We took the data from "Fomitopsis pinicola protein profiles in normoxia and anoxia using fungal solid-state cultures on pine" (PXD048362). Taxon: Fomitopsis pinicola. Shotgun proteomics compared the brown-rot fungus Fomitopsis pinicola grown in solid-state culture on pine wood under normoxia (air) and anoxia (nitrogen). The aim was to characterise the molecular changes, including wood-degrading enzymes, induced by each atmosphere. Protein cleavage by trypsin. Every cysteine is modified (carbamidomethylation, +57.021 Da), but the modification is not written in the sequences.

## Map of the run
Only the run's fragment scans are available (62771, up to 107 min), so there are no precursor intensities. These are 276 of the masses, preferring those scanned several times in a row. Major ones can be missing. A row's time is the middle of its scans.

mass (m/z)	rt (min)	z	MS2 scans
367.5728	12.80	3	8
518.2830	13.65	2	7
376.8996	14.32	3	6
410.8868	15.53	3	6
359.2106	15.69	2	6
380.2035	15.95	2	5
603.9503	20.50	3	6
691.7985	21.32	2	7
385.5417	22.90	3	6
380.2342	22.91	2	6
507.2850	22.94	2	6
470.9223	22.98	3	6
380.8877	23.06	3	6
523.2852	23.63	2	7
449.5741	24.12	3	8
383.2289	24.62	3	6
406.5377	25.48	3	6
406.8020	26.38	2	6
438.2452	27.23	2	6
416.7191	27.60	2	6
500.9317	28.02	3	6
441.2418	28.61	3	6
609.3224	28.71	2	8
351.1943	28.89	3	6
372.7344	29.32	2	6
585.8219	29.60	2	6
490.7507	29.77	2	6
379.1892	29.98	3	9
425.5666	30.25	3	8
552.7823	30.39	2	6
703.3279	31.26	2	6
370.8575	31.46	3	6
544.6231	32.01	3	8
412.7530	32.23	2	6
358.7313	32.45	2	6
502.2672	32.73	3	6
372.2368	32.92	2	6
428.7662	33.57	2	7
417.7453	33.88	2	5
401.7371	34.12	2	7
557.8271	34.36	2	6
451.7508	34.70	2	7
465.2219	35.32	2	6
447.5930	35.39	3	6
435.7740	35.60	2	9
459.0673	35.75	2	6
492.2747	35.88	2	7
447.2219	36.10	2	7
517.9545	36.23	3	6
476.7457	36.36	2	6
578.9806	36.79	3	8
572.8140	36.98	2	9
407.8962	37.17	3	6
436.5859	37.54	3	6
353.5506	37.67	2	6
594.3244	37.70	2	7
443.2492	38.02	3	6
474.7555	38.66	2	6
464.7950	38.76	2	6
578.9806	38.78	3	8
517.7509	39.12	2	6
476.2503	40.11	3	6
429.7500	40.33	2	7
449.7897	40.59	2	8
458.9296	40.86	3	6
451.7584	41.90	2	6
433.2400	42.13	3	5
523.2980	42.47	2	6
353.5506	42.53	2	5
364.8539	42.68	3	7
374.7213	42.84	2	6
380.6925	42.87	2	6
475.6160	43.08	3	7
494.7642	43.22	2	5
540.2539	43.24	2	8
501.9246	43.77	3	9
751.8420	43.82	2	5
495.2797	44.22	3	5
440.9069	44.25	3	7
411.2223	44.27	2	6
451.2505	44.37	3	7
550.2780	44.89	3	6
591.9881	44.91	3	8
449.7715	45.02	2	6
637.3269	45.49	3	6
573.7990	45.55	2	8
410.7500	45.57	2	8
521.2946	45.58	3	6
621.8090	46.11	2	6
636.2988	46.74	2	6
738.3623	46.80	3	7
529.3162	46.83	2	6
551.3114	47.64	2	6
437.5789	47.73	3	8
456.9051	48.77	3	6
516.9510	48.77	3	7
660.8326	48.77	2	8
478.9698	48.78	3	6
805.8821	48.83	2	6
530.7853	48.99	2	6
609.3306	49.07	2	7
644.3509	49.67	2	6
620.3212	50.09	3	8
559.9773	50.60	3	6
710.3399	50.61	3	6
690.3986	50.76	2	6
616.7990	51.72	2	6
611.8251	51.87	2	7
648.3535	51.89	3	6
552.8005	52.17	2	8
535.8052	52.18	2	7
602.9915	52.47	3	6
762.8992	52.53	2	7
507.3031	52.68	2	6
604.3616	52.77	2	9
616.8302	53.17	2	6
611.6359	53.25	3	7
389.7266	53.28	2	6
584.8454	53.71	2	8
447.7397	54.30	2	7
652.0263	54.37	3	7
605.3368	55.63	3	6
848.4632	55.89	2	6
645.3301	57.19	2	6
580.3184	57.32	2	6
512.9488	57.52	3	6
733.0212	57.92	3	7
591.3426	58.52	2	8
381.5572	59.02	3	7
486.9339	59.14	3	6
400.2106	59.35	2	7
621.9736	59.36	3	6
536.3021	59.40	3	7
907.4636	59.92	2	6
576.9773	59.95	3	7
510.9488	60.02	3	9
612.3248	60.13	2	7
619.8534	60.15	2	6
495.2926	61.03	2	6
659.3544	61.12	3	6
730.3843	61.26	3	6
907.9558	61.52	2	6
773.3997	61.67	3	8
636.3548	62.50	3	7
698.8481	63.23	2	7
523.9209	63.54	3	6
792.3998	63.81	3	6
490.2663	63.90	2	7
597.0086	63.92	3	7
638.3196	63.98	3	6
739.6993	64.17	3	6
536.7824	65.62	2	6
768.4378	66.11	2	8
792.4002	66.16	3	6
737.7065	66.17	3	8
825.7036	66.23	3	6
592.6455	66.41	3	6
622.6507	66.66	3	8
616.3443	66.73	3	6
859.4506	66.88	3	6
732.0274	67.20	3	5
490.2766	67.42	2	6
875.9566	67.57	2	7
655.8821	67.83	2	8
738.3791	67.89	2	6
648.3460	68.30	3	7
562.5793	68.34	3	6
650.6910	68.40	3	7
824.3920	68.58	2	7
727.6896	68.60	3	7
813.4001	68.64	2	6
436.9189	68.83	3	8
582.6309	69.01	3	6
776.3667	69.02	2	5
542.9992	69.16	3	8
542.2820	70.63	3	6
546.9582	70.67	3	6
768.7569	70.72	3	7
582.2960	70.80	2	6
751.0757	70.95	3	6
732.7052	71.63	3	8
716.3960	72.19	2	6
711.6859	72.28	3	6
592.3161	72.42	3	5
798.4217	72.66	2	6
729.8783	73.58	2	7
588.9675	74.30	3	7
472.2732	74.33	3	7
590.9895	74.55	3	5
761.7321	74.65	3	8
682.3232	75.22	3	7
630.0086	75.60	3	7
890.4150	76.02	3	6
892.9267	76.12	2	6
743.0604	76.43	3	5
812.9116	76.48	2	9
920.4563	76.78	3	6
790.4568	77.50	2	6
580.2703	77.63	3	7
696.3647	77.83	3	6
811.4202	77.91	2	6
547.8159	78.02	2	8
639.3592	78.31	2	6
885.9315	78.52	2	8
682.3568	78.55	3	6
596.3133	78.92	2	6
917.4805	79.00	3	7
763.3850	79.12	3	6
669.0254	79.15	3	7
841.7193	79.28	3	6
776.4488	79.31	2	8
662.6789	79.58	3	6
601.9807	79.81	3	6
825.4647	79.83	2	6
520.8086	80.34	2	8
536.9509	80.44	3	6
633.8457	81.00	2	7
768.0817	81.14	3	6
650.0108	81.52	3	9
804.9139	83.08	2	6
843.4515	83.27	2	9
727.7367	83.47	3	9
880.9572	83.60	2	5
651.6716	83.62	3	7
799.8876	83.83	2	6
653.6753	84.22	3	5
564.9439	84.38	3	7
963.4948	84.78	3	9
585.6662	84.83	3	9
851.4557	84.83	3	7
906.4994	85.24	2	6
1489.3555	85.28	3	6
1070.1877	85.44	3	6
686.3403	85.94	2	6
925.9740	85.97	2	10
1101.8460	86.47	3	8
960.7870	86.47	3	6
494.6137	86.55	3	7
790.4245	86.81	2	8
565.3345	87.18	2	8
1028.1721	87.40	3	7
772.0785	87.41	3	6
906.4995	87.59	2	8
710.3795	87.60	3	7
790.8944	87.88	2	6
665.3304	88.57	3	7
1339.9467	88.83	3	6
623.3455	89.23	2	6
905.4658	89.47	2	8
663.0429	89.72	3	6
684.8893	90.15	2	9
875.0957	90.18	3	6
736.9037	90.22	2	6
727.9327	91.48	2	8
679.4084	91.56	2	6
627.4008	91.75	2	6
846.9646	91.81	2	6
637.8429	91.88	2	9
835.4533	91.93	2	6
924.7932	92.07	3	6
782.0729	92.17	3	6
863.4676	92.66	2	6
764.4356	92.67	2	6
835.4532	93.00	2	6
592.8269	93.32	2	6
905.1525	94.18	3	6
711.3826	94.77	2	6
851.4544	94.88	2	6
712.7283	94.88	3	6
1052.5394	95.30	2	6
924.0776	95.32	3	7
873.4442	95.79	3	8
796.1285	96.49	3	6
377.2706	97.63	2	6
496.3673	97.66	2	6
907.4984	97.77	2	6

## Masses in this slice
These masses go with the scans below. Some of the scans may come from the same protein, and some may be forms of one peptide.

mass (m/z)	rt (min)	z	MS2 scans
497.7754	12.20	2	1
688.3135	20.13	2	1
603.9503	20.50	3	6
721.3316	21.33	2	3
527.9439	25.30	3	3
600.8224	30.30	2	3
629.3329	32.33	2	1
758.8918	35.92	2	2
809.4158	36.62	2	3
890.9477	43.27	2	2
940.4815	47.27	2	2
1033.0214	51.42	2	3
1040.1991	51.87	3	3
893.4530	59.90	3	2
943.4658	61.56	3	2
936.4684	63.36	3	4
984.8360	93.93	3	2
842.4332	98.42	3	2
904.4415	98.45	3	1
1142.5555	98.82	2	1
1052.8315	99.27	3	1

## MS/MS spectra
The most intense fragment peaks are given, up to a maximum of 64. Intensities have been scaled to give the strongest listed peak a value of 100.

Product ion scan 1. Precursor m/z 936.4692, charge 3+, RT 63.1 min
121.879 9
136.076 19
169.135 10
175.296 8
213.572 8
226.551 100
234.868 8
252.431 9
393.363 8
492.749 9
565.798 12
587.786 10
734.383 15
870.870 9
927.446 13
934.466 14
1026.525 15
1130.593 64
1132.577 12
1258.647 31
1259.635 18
Identified fragments:
m/z 734.383: y6
m/z 934.466: y8
m/z 1130.593: y10
m/z 565.798: y10^2+
m/z 1258.647: y12
m/z 1026.525: b10
m/z 136.076: imm(Y)
Proposed peptide: QVIASQDNAVYTTSAGAPVAEPYAVQ[+0.9840]R
P(correct): 55%
Competing matches: anything else - 45%

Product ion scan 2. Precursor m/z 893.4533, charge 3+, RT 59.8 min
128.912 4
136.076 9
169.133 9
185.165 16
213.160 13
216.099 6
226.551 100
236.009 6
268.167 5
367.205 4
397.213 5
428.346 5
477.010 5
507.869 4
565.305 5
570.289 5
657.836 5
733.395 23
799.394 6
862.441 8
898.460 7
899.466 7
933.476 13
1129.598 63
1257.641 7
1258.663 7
Identified fragments:
m/z 733.395: y6
m/z 367.205: y6^2+
m/z 862.441: y7
m/z 933.476: y8
m/z 1129.598: y10
m/z 565.305: y10^2+
m/z 213.160: b2
m/z 799.394: b8
m/z 898.460: b9
m/z 185.165: a2
m/z 216.099: int. SQ
m/z 268.167: int. APV
m/z 136.076: imm(Y)
m/z 899.466: b9 isotope
Proposed peptide: VIASQDNAVYTTSAGAPVAEPYAVQR
P(correct): 90%
Competing matches: nothing close

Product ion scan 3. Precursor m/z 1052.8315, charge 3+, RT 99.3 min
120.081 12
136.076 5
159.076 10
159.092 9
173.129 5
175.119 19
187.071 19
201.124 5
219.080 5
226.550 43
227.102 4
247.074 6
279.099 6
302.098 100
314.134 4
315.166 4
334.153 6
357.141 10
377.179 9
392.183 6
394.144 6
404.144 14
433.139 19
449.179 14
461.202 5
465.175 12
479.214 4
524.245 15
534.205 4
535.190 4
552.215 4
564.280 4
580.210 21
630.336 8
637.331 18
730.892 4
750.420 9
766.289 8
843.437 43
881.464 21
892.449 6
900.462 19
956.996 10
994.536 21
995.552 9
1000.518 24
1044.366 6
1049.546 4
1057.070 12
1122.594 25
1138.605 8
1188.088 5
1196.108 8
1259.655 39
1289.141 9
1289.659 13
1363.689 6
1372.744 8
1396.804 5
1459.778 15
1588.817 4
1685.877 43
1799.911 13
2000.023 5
Identified fragments:
m/z 175.119: y1
m/z 377.179: y3
m/z 524.245: y4
m/z 637.331: y5
m/z 750.420: y6
m/z 881.464: y7
m/z 994.536: y8
m/z 1122.594: y9
m/z 1259.655: y10
m/z 630.336: y10^2+
m/z 1372.744: y11
m/z 1459.778: y12
m/z 1588.817: y13
m/z 1685.877: y14
m/z 843.437: y14^2+
m/z 1799.911: y15
m/z 900.462: y15^2+
m/z 956.996: y16^2+
m/z 2000.023: y17
m/z 1000.518: y17^2+
m/z 1057.070: y18^2+
m/z 1138.605: y19^2+
m/z 1196.108: y20^2+
m/z 1289.141: y21^2+
m/z 187.071: b2
m/z 302.098: b3
m/z 433.139: b4
m/z 580.210: b5
m/z 766.289: b6
m/z 1044.366: b8
m/z 159.076: a2
m/z 552.215: a5
m/z 173.129: int. LS-CO
m/z 201.124: int. LS
m/z 219.080: int. DM-CO
m/z 227.102: int. PE
m/z 247.074: int. DM
m/z 279.099: int. DY
m/z 314.134: int. PES
m/z 315.166: int. SLN
m/z 334.153: int. FW
m/z 392.183: int. DYL
m/z 394.144: int. DMF
m/z 449.179: int. FWD
m/z 465.175: int. WDY
m/z 479.214: int. DYLS
m/z 564.280: int. PESIH
m/z 120.081: imm(F)
m/z 136.076: imm(Y)
m/z 159.092: imm(W)
Proposed peptide: DADMFWDYLSLNPESIHQIMILFSDR
P(correct): 99%
Competing matches: nothing close

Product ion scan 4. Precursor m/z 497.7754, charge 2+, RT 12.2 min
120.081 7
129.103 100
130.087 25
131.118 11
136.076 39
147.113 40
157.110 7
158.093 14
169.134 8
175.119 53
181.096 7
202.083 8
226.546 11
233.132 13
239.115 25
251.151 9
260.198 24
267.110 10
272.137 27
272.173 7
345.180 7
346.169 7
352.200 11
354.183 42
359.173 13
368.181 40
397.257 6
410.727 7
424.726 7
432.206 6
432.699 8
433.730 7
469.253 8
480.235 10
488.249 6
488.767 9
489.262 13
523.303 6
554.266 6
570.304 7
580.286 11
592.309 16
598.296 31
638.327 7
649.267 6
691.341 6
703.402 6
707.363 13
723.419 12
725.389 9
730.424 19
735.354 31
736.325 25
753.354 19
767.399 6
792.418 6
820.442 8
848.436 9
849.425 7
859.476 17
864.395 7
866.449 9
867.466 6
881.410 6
Identified fragments:
m/z 147.113: y1
m/z 260.198: y2
m/z 397.257: y3
m/z 723.419: y6
m/z 272.137: b2
m/z 598.296: b5
m/z 735.354: b6
m/z 368.181: b6^2+
m/z 848.436: b7
m/z 424.726: b7^2+
m/z 129.103: y1-H2O
m/z 130.087: y1-NH3
m/z 580.286: b5-H2O
m/z 359.173: b6-H2O^2+
m/z 570.304: a5
m/z 707.363: a6
m/z 820.442: a7
m/z 488.767: precursor-H2O^2+
m/z 489.262: precursor-NH3^2+
m/z 352.200: int. THL
Proposed peptide: RDPQTHLK
P(correct): 90%
Competing matches: nothing close

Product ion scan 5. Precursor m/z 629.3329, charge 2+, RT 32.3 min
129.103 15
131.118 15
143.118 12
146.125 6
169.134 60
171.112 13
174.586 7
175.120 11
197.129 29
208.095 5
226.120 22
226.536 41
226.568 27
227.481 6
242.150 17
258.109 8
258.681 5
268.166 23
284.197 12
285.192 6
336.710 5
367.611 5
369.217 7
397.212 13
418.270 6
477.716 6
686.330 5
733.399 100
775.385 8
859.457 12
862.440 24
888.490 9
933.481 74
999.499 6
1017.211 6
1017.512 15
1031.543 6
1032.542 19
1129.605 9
Relative to scan 2, this peptide measures about 1420.69 Da lighter. Recurring here: that scan's y6, y7, y8 and y10.
Identified fragments:
m/z 175.120: y1
m/z 733.399: y6
m/z 862.440: y7
m/z 933.481: y8
m/z 1032.542: y9
m/z 1129.605: y10
m/z 226.120: b3
m/z 268.166: int. APV
m/z 397.212: int. PVAE
Proposed peptide: GAPVAEPYAVQR
P(correct): 99%
Competing matches: nothing close

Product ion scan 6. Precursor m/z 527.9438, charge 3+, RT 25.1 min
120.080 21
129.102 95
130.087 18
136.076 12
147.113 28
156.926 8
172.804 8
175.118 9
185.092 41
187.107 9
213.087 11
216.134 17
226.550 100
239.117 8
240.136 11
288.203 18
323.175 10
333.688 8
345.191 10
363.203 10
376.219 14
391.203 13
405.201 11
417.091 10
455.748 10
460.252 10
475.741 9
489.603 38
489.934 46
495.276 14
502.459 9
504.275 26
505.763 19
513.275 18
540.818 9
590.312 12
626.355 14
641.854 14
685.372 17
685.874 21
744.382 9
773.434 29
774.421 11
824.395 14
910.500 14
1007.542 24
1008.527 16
Identified fragments:
m/z 147.113: y1
m/z 376.219: y3
m/z 513.275: y4
m/z 626.355: y5
m/z 773.434: y6
m/z 455.748: y7^2+
m/z 1007.542: y8
m/z 504.275: y8^2+
m/z 641.854: y10^2+
m/z 685.372: y11^2+
m/z 489.603: y12^3+
m/z 213.087: b2
m/z 405.201: b7^2+
m/z 129.102: y1-H2O
m/z 130.087: y1-NH3
m/z 185.092: a2
m/z 345.191: int. SKF-H2O
m/z 363.203: int. SKF
m/z 460.252: int. PSKF
m/z 120.080: imm(F)
m/z 489.934: y12^3+ isotope
m/z 685.874: y11^2+ isotope
Proposed peptide: DPSKFPHFIHTQK
P(correct): 99%
Competing matches: nothing close

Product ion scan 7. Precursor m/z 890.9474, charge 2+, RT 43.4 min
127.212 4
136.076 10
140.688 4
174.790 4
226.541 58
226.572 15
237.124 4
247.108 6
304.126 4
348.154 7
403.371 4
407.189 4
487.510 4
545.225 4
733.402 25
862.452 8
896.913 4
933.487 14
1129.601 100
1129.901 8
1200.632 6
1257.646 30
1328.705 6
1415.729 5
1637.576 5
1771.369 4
Compared with scan 5, the neutral mass is about 523.23 Da heavier. Shared peaks include scan 5's y6, y7, y8 and y10.
Identified fragments:
m/z 733.402: y6
m/z 862.452: y7
m/z 933.487: y8
m/z 1129.601: y10
m/z 1200.632: y11
m/z 1257.646: y12
m/z 1328.705: y13
m/z 1415.729: y14
m/z 247.108: b2-H2O
m/z 348.154: b3-H2O
m/z 237.124: a2
m/z 136.076: imm(Y)
Proposed peptide: YTTSAGAPVAEPYAVQR
P(correct): 99%
Competing matches: nothing close

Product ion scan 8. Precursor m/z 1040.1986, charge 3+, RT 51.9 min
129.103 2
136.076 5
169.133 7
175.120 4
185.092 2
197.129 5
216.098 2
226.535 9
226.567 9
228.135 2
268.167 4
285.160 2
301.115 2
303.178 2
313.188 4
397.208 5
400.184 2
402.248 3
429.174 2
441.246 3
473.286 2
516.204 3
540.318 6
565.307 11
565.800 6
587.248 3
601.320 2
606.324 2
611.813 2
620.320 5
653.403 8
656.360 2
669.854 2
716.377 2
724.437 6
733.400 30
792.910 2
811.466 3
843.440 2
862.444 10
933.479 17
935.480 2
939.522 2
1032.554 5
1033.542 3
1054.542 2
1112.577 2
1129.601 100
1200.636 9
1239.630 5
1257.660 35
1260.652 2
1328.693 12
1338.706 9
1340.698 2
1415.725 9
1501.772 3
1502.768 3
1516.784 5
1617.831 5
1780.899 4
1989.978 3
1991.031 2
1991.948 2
Compared with scan 2, the neutral mass is about 440.24 Da heavier. Recurring here: scan 2's y6, y7, y8, y10 and y10^2+. Shifted by that mass: scan 2's b2 to 653.403 (b6 here), b8 to 1239.630 (b12 here), b9 to 1338.706 (b13 here).
Identified fragments:
m/z 175.120: y1
m/z 303.178: y2
m/z 402.248: y3
m/z 473.286: y4
m/z 733.400: y6
m/z 862.444: y7
m/z 933.479: y8
m/z 1032.554: y9
m/z 1129.601: y10
m/z 565.307: y10^2+
m/z 1200.636: y11
m/z 1257.660: y12
m/z 1328.693: y13
m/z 1415.725: y14
m/z 1516.784: y15
m/z 1617.831: y16
m/z 1780.899: y17
m/z 185.092: b2
m/z 313.188: b3
m/z 441.246: b4
m/z 540.318: b5
m/z 653.403: b6
m/z 724.437: b7
m/z 811.466: b8
m/z 939.522: b9
m/z 1054.542: b10
m/z 1239.630: b12
m/z 620.320: b12^2+
m/z 1338.706: b13
m/z 669.854: b13^2+
m/z 1501.772: b14
m/z 1989.978: b20
m/z 716.377: y6-NH3
m/z 1112.577: y10-NH3
m/z 1502.768: y29-NH3^2+
m/z 611.813: b12-NH3^2+
m/z 792.910: b15-H2O^2+
m/z 843.440: b16-H2O^2+
m/z 169.133: int. PV-CO
m/z 197.129: int. PV
m/z 216.098: int. SQ
m/z 228.135: int. QV
m/z 268.167: int. APV
m/z 301.115: int. DNA
m/z 397.208: int. PVAE
m/z 400.184: int. DNAV
m/z 429.174: int. QDNA
m/z 136.076: imm(Y)
Proposed peptide: PSKQVIASQDNAVYTTSAGAPVAEPYAVQR
P(correct): 99%
Competing matches: nothing close

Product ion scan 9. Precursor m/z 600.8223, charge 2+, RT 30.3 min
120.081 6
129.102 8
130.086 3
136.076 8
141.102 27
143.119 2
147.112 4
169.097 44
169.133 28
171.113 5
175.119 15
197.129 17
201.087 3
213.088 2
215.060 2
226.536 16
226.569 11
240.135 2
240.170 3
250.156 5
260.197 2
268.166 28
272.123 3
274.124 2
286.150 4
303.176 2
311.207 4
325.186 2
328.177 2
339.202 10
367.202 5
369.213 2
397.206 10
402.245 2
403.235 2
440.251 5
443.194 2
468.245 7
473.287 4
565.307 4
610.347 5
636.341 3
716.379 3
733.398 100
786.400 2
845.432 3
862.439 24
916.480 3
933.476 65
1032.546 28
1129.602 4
Relative to scan 5, this peptide measures about 57.02 Da lighter. Recurring here: that scan's y1, y6, y7, y8, y9 and y10. Moved by the same mass: scan 5's b3 to 169.097 (b2 here).
Identified fragments:
m/z 175.119: y1
m/z 303.176: y2
m/z 402.245: y3
m/z 473.287: y4
m/z 636.341: y5
m/z 733.398: y6
m/z 367.202: y6^2+
m/z 862.439: y7
m/z 933.476: y8
m/z 1032.546: y9
m/z 1129.602: y10
m/z 169.097: b2
m/z 268.166: b3
m/z 339.202: b4
m/z 468.245: b5
m/z 286.150: y2-NH3
m/z 716.379: y6-NH3
m/z 250.156: b3-H2O
m/z 141.102: a2
m/z 240.170: a3
m/z 311.207: a4
m/z 440.251: a5
m/z 143.119: int. VA-CO
m/z 169.133: int. PV-CO
m/z 171.113: int. VA
m/z 197.129: int. PV
m/z 201.087: int. AE
m/z 397.206: int. PVAE
m/z 136.076: imm(Y)
Proposed peptide: APVAEPYAVQR
P(correct): 99%
Competing matches: nothing close

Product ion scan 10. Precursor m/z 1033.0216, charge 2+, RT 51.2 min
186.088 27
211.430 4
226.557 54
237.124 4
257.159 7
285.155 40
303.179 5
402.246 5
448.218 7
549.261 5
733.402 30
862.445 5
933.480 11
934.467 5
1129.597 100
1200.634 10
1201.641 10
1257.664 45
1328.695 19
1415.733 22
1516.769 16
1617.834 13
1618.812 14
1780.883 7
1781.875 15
Against scan 7, the neutral mass is about 284.15 Da heavier. Recurring here: that scan's y6, y7, y8, y10, y11, y12, y13 and y14.
Identified fragments:
m/z 303.179: y2
m/z 402.246: y3
m/z 733.402: y6
m/z 862.445: y7
m/z 933.480: y8
m/z 1129.597: y10
m/z 1200.634: y11
m/z 1257.664: y12
m/z 1328.695: y13
m/z 1415.733: y14
m/z 1516.769: y15
m/z 1617.834: y16
m/z 1780.883: y17
m/z 186.088: b2
m/z 285.155: b3
m/z 448.218: b4
m/z 549.261: b5
m/z 257.159: a3
m/z 1201.641: y11 isotope
m/z 1781.875: y17 isotope
Proposed peptide: NAVYTTSAGAPVAEPYAVQR
P(correct): 99%
Competing matches: nothing close

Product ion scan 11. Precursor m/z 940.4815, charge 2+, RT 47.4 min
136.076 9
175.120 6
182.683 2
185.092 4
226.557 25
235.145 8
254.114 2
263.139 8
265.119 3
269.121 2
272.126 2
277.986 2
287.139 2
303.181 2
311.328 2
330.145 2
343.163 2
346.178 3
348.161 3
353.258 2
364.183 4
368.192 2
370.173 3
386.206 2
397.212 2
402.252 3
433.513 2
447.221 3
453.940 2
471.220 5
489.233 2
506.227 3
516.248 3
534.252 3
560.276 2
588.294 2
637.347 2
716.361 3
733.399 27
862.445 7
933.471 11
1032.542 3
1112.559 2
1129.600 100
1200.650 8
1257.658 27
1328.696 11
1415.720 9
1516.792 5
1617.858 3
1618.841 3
Relative to scan 7, this peptide measures about 99.07 Da heavier. Recurring here: scan 7's y6, y7, y8, y10, y11, y12, y13 and y14.
Identified fragments:
m/z 175.120: y1
m/z 303.181: y2
m/z 402.252: y3
m/z 733.399: y6
m/z 862.445: y7
m/z 933.471: y8
m/z 1032.542: y9
m/z 1129.600: y10
m/z 1200.650: y11
m/z 1257.658: y12
m/z 1328.696: y13
m/z 1415.720: y14
m/z 1516.792: y15
m/z 263.139: b2
m/z 364.183: b3
m/z 716.361: y6-NH3
m/z 1112.559: y10-NH3
m/z 346.178: b3-H2O
m/z 447.221: b4-H2O
m/z 534.252: b5-H2O
m/z 235.145: a2
m/z 265.119: int. YT
m/z 136.076: imm(Y)
Proposed peptide: VYTTSAGAPVAEPYAVQR
P(correct): 99%
Competing matches: nothing close

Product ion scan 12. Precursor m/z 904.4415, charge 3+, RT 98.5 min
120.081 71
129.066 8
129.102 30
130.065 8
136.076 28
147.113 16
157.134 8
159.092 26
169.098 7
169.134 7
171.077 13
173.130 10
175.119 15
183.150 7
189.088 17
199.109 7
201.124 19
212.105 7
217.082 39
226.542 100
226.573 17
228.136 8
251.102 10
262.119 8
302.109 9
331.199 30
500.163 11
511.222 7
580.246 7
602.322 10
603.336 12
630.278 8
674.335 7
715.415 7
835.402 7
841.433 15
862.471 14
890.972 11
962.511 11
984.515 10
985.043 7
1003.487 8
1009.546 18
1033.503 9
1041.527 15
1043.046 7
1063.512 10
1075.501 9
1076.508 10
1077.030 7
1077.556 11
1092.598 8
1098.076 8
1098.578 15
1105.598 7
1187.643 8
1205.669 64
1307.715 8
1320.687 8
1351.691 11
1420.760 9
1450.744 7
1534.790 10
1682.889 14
Identified fragments:
m/z 147.113: y1
m/z 331.199: y3
m/z 602.322: y5
m/z 715.415: y6
m/z 862.471: y7
m/z 1009.546: y8
m/z 1205.669: y10
m/z 603.336: y10^2+
m/z 1420.760: y12
m/z 1534.790: y13
m/z 841.433: y14^2+
m/z 890.972: y15^2+
m/z 1041.527: y17^2+
m/z 1098.076: y18^2+
m/z 217.082: b2
m/z 630.278: b6
m/z 129.102: y1-H2O
m/z 1187.643: y10-H2O
m/z 500.163: b5-NH3
m/z 189.088: a2
m/z 199.109: int. TP
m/z 228.136: int. NL
m/z 262.119: int. FN
m/z 120.081: imm(F)
m/z 159.092: imm(W)
m/z 1098.578: y18^2+ isotope
Proposed peptide: TDEGNLDWVFNNTPVFFIRDPSK
P(correct): 99%
Competing matches: nothing close

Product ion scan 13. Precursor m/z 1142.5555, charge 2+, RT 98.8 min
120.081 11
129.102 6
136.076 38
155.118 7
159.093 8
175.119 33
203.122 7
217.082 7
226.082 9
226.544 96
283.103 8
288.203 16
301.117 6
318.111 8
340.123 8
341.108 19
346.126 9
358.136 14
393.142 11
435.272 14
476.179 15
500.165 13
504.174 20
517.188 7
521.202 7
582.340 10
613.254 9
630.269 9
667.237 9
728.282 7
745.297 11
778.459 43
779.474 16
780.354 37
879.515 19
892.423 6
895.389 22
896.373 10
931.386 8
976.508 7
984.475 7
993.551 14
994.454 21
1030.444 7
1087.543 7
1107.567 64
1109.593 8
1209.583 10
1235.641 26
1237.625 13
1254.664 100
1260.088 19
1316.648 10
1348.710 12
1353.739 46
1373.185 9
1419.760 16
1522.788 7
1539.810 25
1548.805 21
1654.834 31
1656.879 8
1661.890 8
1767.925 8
Against scan 12, this peptide measures about 427.21 Da lighter. Shared peaks include that scan's b2 and b6. Moved by the same mass: that scan's y5 to 175.119 (y1 here), y6 to 288.203 (y2 here), y7 to 435.272 (y3 here), y8 to 582.340 (y4 here), y10 to 778.459 (y6 here).
Identified fragments:
m/z 175.119: y1
m/z 288.203: y2
m/z 435.272: y3
m/z 582.340: y4
m/z 778.459: y6
m/z 879.515: y7
m/z 993.551: y8
m/z 1254.664: y10
m/z 1353.739: y11
m/z 1539.810: y12
m/z 1654.834: y13
m/z 1767.925: y14
m/z 217.082: b2
m/z 346.126: b3
m/z 517.188: b5
m/z 630.269: b6
m/z 745.297: b7
m/z 931.386: b8
m/z 1030.444: b9
m/z 1237.625: y10-NH3
m/z 1522.788: y12-NH3
m/z 500.165: b5-NH3
m/z 613.254: b6-NH3
m/z 728.282: b7-NH3
m/z 120.081: imm(F)
m/z 159.093: imm(W)
Proposed peptide: TDEGNLDWVFNNTPVFFIR
P(correct): 99%
Competing matches: nothing close

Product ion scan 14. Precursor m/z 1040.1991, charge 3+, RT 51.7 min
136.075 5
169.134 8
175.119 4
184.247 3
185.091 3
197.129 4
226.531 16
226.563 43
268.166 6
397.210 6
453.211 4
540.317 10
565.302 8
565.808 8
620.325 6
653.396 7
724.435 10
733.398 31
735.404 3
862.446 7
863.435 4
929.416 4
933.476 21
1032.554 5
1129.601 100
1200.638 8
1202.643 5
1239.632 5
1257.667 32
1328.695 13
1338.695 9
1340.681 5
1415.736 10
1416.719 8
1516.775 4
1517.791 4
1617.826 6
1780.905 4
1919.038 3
The same precursor as scan 8 and at about the same time. Recurring here: that scan's y10^2+, y11, y12, y13, y14, y15, y16 and y17.
Identified fragments:
m/z 175.119: y1
m/z 733.398: y6
m/z 862.446: y7
m/z 933.476: y8
m/z 1032.554: y9
m/z 1129.601: y10
m/z 565.302: y10^2+
m/z 1200.638: y11
m/z 1257.667: y12
m/z 1328.695: y13
m/z 1415.736: y14
m/z 1516.775: y15
m/z 1617.826: y16
m/z 1780.905: y17
m/z 185.091: b2
m/z 540.317: b5
m/z 653.396: b6
m/z 724.435: b7
m/z 1239.632: b12
m/z 620.325: b12^2+
m/z 1338.695: b13
m/z 169.134: int. PV-CO
m/z 197.129: int. PV
m/z 268.166: int. APV
m/z 397.210: int. PVAE
m/z 136.075: imm(Y)
m/z 565.808: y10^2+ isotope
m/z 1517.791: y15 isotope
Proposed peptide: PSKQVIASQDNAVYTTSAGAPVAEPYAVQR
P(correct): 99%
Competing matches: nothing close

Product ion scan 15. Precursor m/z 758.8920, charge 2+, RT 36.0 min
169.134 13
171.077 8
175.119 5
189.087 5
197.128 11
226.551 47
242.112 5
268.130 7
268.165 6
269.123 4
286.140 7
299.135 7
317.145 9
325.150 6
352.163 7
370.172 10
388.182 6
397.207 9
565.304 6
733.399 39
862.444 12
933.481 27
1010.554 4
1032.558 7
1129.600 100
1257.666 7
Against scan 5, this peptide measures about 259.12 Da heavier. The peaks in common include that scan's y1, y6, y7, y8, y9 and y10.
Identified fragments:
m/z 175.119: y1
m/z 733.399: y6
m/z 862.444: y7
m/z 933.481: y8
m/z 1032.558: y9
m/z 1129.600: y10
m/z 565.304: y10^2+
m/z 1257.666: y12
m/z 189.087: b2
m/z 317.145: b4
m/z 388.182: b5
m/z 171.077: b2-H2O
m/z 242.112: b3-H2O
m/z 299.135: b4-H2O
m/z 370.172: b5-H2O
m/z 169.134: int. PV-CO
m/z 197.128: int. PV
m/z 268.165: int. APV
m/z 397.207: int. PVAE
Proposed peptide: TSAGAPVAEPYAVQR
P(correct): 99%
Competing matches: nothing close

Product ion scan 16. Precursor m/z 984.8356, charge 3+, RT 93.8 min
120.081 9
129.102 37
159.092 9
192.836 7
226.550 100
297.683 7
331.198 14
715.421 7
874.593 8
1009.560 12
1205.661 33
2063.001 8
Against scan 12, this peptide measures about 241.18 Da heavier. Recurring here: scan 12's y3, y6, y8 and y10.
Identified fragments:
m/z 331.198: y3
m/z 715.421: y6
m/z 1009.560: y8
m/z 1205.661: y10
m/z 129.102: y1-H2O
m/z 120.081: imm(F)
m/z 159.092: imm(W)
Proposed peptide: IKTDEGNLDWVFNNTPVFFIRDPSK
P(correct): 60%
Competing matches: anything else - 40%

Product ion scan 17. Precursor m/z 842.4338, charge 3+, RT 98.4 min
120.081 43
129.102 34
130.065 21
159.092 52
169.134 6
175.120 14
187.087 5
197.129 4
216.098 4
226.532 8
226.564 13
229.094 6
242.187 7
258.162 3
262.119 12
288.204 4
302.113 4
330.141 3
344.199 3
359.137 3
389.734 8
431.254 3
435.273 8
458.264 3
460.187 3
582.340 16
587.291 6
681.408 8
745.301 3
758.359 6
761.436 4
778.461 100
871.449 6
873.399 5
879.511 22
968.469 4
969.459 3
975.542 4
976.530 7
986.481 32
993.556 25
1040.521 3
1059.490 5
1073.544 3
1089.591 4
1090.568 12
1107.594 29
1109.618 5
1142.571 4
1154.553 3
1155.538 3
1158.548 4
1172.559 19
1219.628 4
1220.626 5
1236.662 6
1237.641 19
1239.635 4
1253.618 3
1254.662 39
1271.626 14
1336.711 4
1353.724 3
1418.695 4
Against scan 13, this peptide measures about 241.18 Da heavier. Recurring here: that scan's y2, y3, y4, y6, y7, y8, y10 and y11. Shifted by that mass: scan 13's b2 to 458.264 (b4 here), b6 to 871.449 (b8 here), b7 to 986.481 (b9 here), b8 to 1172.559 (b10 here), b9 to 1271.626 (b11 here).
Identified fragments:
m/z 175.120: y1
m/z 288.204: y2
m/z 435.273: y3
m/z 582.340: y4
m/z 681.408: y5
m/z 778.461: y6
m/z 389.734: y6^2+
m/z 879.511: y7
m/z 993.556: y8
m/z 1107.594: y9
m/z 1254.662: y10
m/z 1353.724: y11
m/z 242.187: b2
m/z 458.264: b4
m/z 871.449: b8
m/z 986.481: b9
m/z 1172.559: b10
m/z 1271.626: b11
m/z 1418.695: b12
m/z 761.436: y6-NH3
m/z 431.254: y7-H2O^2+
m/z 975.542: y8-H2O
m/z 976.530: y8-NH3
m/z 1089.591: y9-H2O
m/z 1090.568: y9-NH3
m/z 1236.662: y10-H2O
m/z 1237.641: y10-NH3
m/z 1336.711: y11-NH3
m/z 968.469: b9-H2O
m/z 969.459: b9-NH3
m/z 1154.553: b10-H2O
m/z 1155.538: b10-NH3
m/z 1253.618: b11-H2O
m/z 169.134: int. PV-CO
m/z 197.129: int. PV
m/z 216.098: int. NT
m/z 229.094: int. NN
m/z 262.119: int. FN
m/z 302.113: int. DW
m/z 330.141: int. NNT
m/z 344.199: int. PVF
m/z 120.081: imm(F)
m/z 159.092: imm(W)
Proposed peptide: IKTDEGNLDWVFNNTPVFFIR
P(correct): 98%
Competing matches: nothing close

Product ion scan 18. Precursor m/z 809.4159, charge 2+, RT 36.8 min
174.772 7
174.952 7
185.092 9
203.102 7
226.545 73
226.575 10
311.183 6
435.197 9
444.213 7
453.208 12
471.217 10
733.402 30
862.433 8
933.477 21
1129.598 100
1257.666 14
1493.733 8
Against scan 15, the neutral mass is about 101.05 Da heavier. The peaks in common include scan 15's y6, y7, y8, y10 and y12.
Identified fragments:
m/z 733.402: y6
m/z 862.433: y7
m/z 933.477: y8
m/z 1129.598: y10
m/z 1257.666: y12
m/z 203.102: b2
m/z 185.092: b2-H2O
m/z 471.217: b6-H2O
Proposed peptide: TTSAGAPVAEPYAVQR
P(correct): 90%
Competing matches: nothing close

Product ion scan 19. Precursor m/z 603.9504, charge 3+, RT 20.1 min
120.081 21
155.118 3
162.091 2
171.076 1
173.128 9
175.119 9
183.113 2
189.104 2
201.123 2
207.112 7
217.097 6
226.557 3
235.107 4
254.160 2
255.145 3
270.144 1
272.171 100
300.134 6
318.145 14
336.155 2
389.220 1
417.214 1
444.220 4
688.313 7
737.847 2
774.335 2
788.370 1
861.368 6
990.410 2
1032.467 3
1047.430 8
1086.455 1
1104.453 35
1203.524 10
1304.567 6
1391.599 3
Identified fragments:
m/z 175.119: y1
m/z 272.171: y2
m/z 688.313: y14^2+
m/z 737.847: y15^2+
m/z 788.370: y16^2+
m/z 235.107: b2
m/z 336.155: b3
m/z 254.160: y2-H2O
m/z 255.145: y2-NH3
m/z 217.097: b2-H2O
m/z 318.145: b3-H2O
m/z 417.214: b4-H2O
m/z 207.112: a2
m/z 173.128: int. TV-CO
m/z 183.113: int. TV-H2O
m/z 201.123: int. TV
m/z 444.220: int. DTAR
m/z 120.081: imm(F)
Proposed peptide: FSTVGGESGSADTARDPR
P(correct): 90%
Competing matches: nothing close

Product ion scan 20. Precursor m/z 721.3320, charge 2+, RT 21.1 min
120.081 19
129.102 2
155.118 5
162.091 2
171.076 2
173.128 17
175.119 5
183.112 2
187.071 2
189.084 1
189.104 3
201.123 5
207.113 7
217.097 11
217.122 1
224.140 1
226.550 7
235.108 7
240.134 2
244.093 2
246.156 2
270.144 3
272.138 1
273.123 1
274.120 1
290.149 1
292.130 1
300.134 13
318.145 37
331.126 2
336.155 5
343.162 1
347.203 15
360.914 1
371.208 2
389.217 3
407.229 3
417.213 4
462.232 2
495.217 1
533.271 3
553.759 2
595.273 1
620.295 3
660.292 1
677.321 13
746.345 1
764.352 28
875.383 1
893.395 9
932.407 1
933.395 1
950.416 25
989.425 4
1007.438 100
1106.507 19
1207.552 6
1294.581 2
Against scan 19, the neutral mass is about 368.18 Da lighter. The peaks in common include scan 19's b2, b3 and y1. Moved by the same mass, divided by the ion's charge: scan 19's y15^2+ to 553.759 (y12^2+ here).
Identified fragments:
m/z 175.119: y1
m/z 246.156: y2
m/z 347.203: y3
m/z 462.232: y4
m/z 533.271: y5
m/z 620.295: y6
m/z 677.321: y7
m/z 764.352: y8
m/z 893.395: y9
m/z 950.416: y10
m/z 1007.438: y11
m/z 1106.507: y12
m/z 553.759: y12^2+
m/z 1207.552: y13
m/z 1294.581: y14
m/z 235.108: b2
m/z 336.155: b3
m/z 746.345: y8-H2O
m/z 875.383: y9-H2O
m/z 932.407: y10-H2O
m/z 933.395: y10-NH3
m/z 989.425: y11-H2O
m/z 495.217: y11-H2O^2+
m/z 595.273: y13-H2O^2+
m/z 217.097: b2-H2O
m/z 318.145: b3-H2O
m/z 417.213: b4-H2O
m/z 660.292: b7-H2O
m/z 207.113: a2
m/z 173.128: int. TV-CO
m/z 183.112: int. TV-H2O
m/z 187.071: int. GE
m/z 201.123: int. TV
m/z 244.093: int. GGE
m/z 331.126: int. GGES
m/z 343.162: int. VGGE
m/z 120.081: imm(F)
Proposed peptide: FSTVGGESGSADTAR
P(correct): 99%
Competing matches: nothing close

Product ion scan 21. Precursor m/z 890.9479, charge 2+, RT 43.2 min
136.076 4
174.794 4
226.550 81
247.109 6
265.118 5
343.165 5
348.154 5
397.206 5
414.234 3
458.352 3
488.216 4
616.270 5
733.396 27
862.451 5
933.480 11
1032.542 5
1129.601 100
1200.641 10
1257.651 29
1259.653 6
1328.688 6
The same precursor as scan 7 and at about the same time. The peaks in common include scan 7's y6, y7, y8, y10, y11, y12 and y13.
Identified fragments:
m/z 733.396: y6
m/z 862.451: y7
m/z 933.480: y8
m/z 1032.542: y9
m/z 1129.601: y10
m/z 1200.641: y11
m/z 1257.651: y12
m/z 1328.688: y13
m/z 265.118: b2
m/z 247.109: b2-H2O
m/z 348.154: b3-H2O
m/z 397.206: int. PVAE
m/z 136.076: imm(Y)
Proposed peptide: YTTSAGAPVAEPYAVQR
P(correct): 99%
Competing matches: nothing close

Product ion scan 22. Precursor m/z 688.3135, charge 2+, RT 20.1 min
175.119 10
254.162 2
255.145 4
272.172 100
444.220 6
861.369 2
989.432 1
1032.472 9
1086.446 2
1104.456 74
Identified fragments:
m/z 175.119: y1
m/z 272.172: y2
m/z 989.432: b11
m/z 1104.456: b12
m/z 254.162: y2-H2O
m/z 255.145: y2-NH3
m/z 1086.446: b12-H2O
m/z 444.220: int. DTAR
Proposed peptide: GGESGSADTARDPR
P(correct): 60%
Competing matches: anything else - 40%

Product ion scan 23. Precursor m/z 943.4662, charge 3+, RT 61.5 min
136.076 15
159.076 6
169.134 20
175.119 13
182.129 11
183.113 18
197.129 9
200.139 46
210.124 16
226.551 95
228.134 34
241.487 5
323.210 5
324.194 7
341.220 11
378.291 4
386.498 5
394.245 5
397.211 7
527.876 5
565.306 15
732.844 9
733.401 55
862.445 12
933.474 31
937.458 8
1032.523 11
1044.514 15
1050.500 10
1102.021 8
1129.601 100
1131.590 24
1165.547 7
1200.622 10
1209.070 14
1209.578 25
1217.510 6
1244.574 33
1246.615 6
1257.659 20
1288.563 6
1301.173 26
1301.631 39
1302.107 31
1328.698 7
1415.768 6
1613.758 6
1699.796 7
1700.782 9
Identified fragments:
m/z 175.119: y1
m/z 733.401: y6
m/z 862.445: y7
m/z 933.474: y8
m/z 1129.601: y10
m/z 565.306: y10^2+
m/z 1200.622: y11
m/z 1257.659: y12
m/z 1328.698: y13
m/z 1165.547: y22^2+
m/z 1209.070: y23^2+
m/z 1244.574: y24^2+
m/z 228.134: b2
m/z 341.220: b3
m/z 1699.796: b17
m/z 210.124: b2-H2O
m/z 323.210: b3-H2O
m/z 324.194: b3-NH3
m/z 394.245: b4-H2O
m/z 200.139: a2
m/z 937.458: precursor-H2O^3+
m/z 159.076: int. AS
m/z 169.134: int. PV-CO
m/z 197.129: int. PV
m/z 397.211: int. PVAE
m/z 136.076: imm(Y)
m/z 1209.578: y23^2+ isotope
Proposed peptide: QVIASQDNAVYTTSAGAPVAEPYAVQR, carrying a sodium ion in place of a proton (+21.982 Da) at an undetermined site
P(correct): 40%
Competing matches: anything else - 60%

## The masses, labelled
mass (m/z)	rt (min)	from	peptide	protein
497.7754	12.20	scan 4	RDPQTHLK	Catalase (S8E811)
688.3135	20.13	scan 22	GGESGSADTARDPR (uncertain)	Catalase (S8E811), if the peptide is right
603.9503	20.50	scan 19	FSTVGGESGSADTARDPR	Catalase (S8E811)
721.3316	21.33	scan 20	FSTVGGESGSADTAR	Catalase (S8E811)
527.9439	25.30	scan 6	DPSKFPHFIHTQK	Catalase (S8E811)
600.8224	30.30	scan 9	APVAEPYAVQR	Catalase (S8E811)
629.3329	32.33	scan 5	GAPVAEPYAVQR	Catalase (S8E811)
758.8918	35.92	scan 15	TSAGAPVAEPYAVQR	Catalase (S8E811)
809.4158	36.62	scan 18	TTSAGAPVAEPYAVQR	Catalase (S8E811)
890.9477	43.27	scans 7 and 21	YTTSAGAPVAEPYAVQR	Catalase (S8E811)
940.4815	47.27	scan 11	VYTTSAGAPVAEPYAVQR	Catalase (S8E811)
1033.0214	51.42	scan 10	NAVYTTSAGAPVAEPYAVQR	Catalase (S8E811)
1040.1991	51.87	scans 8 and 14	PSKQVIASQDNAVYTTSAGAPVAEPYAVQR	Catalase (S8E811)
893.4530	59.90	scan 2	VIASQDNAVYTTSAGAPVAEPYAVQR	Catalase (S8E811)
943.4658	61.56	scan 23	QVIASQDNAVYTTSAGAPVAEPYAVQR with a sodium ion in place of a proton (+21.982 Da); the site is not settled (only a guess)	Catalase (S8E811), if the peptide is right
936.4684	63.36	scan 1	QVIASQDNAVYTTSAGAPVAEPYAVQ[+0.9840]R (uncertain)	Catalase (S8E811), if the peptide is right
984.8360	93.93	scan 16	IKTDEGNLDWVFNNTPVFFIRDPSK (uncertain)	Catalase (S8E811), if the peptide is right
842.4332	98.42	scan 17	IKTDEGNLDWVFNNTPVFFIR	Catalase (S8E811)
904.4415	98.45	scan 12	TDEGNLDWVFNNTPVFFIRDPSK	Catalase (S8E811)
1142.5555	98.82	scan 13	TDEGNLDWVFNNTPVFFIR	Catalase (S8E811)
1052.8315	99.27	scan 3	DADMFWDYLSLNPESIHQIMILFSDR	Catalase (S8E811)

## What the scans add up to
- Scans 2, 3, 4, 5, 6, 7, 8, 9, 10, 11, 12, 13, 14, 15, 17, 18, 19, 20 and 21: 17 peptides of Catalase (FOMPIDRAFT_1147363, S8E811, Fomitopsis schrenkii). These scans cover residues 2-31, 101-118 and 124-191 of its 512 residues. Scans 1, 16, 22 and 23 may belong here too.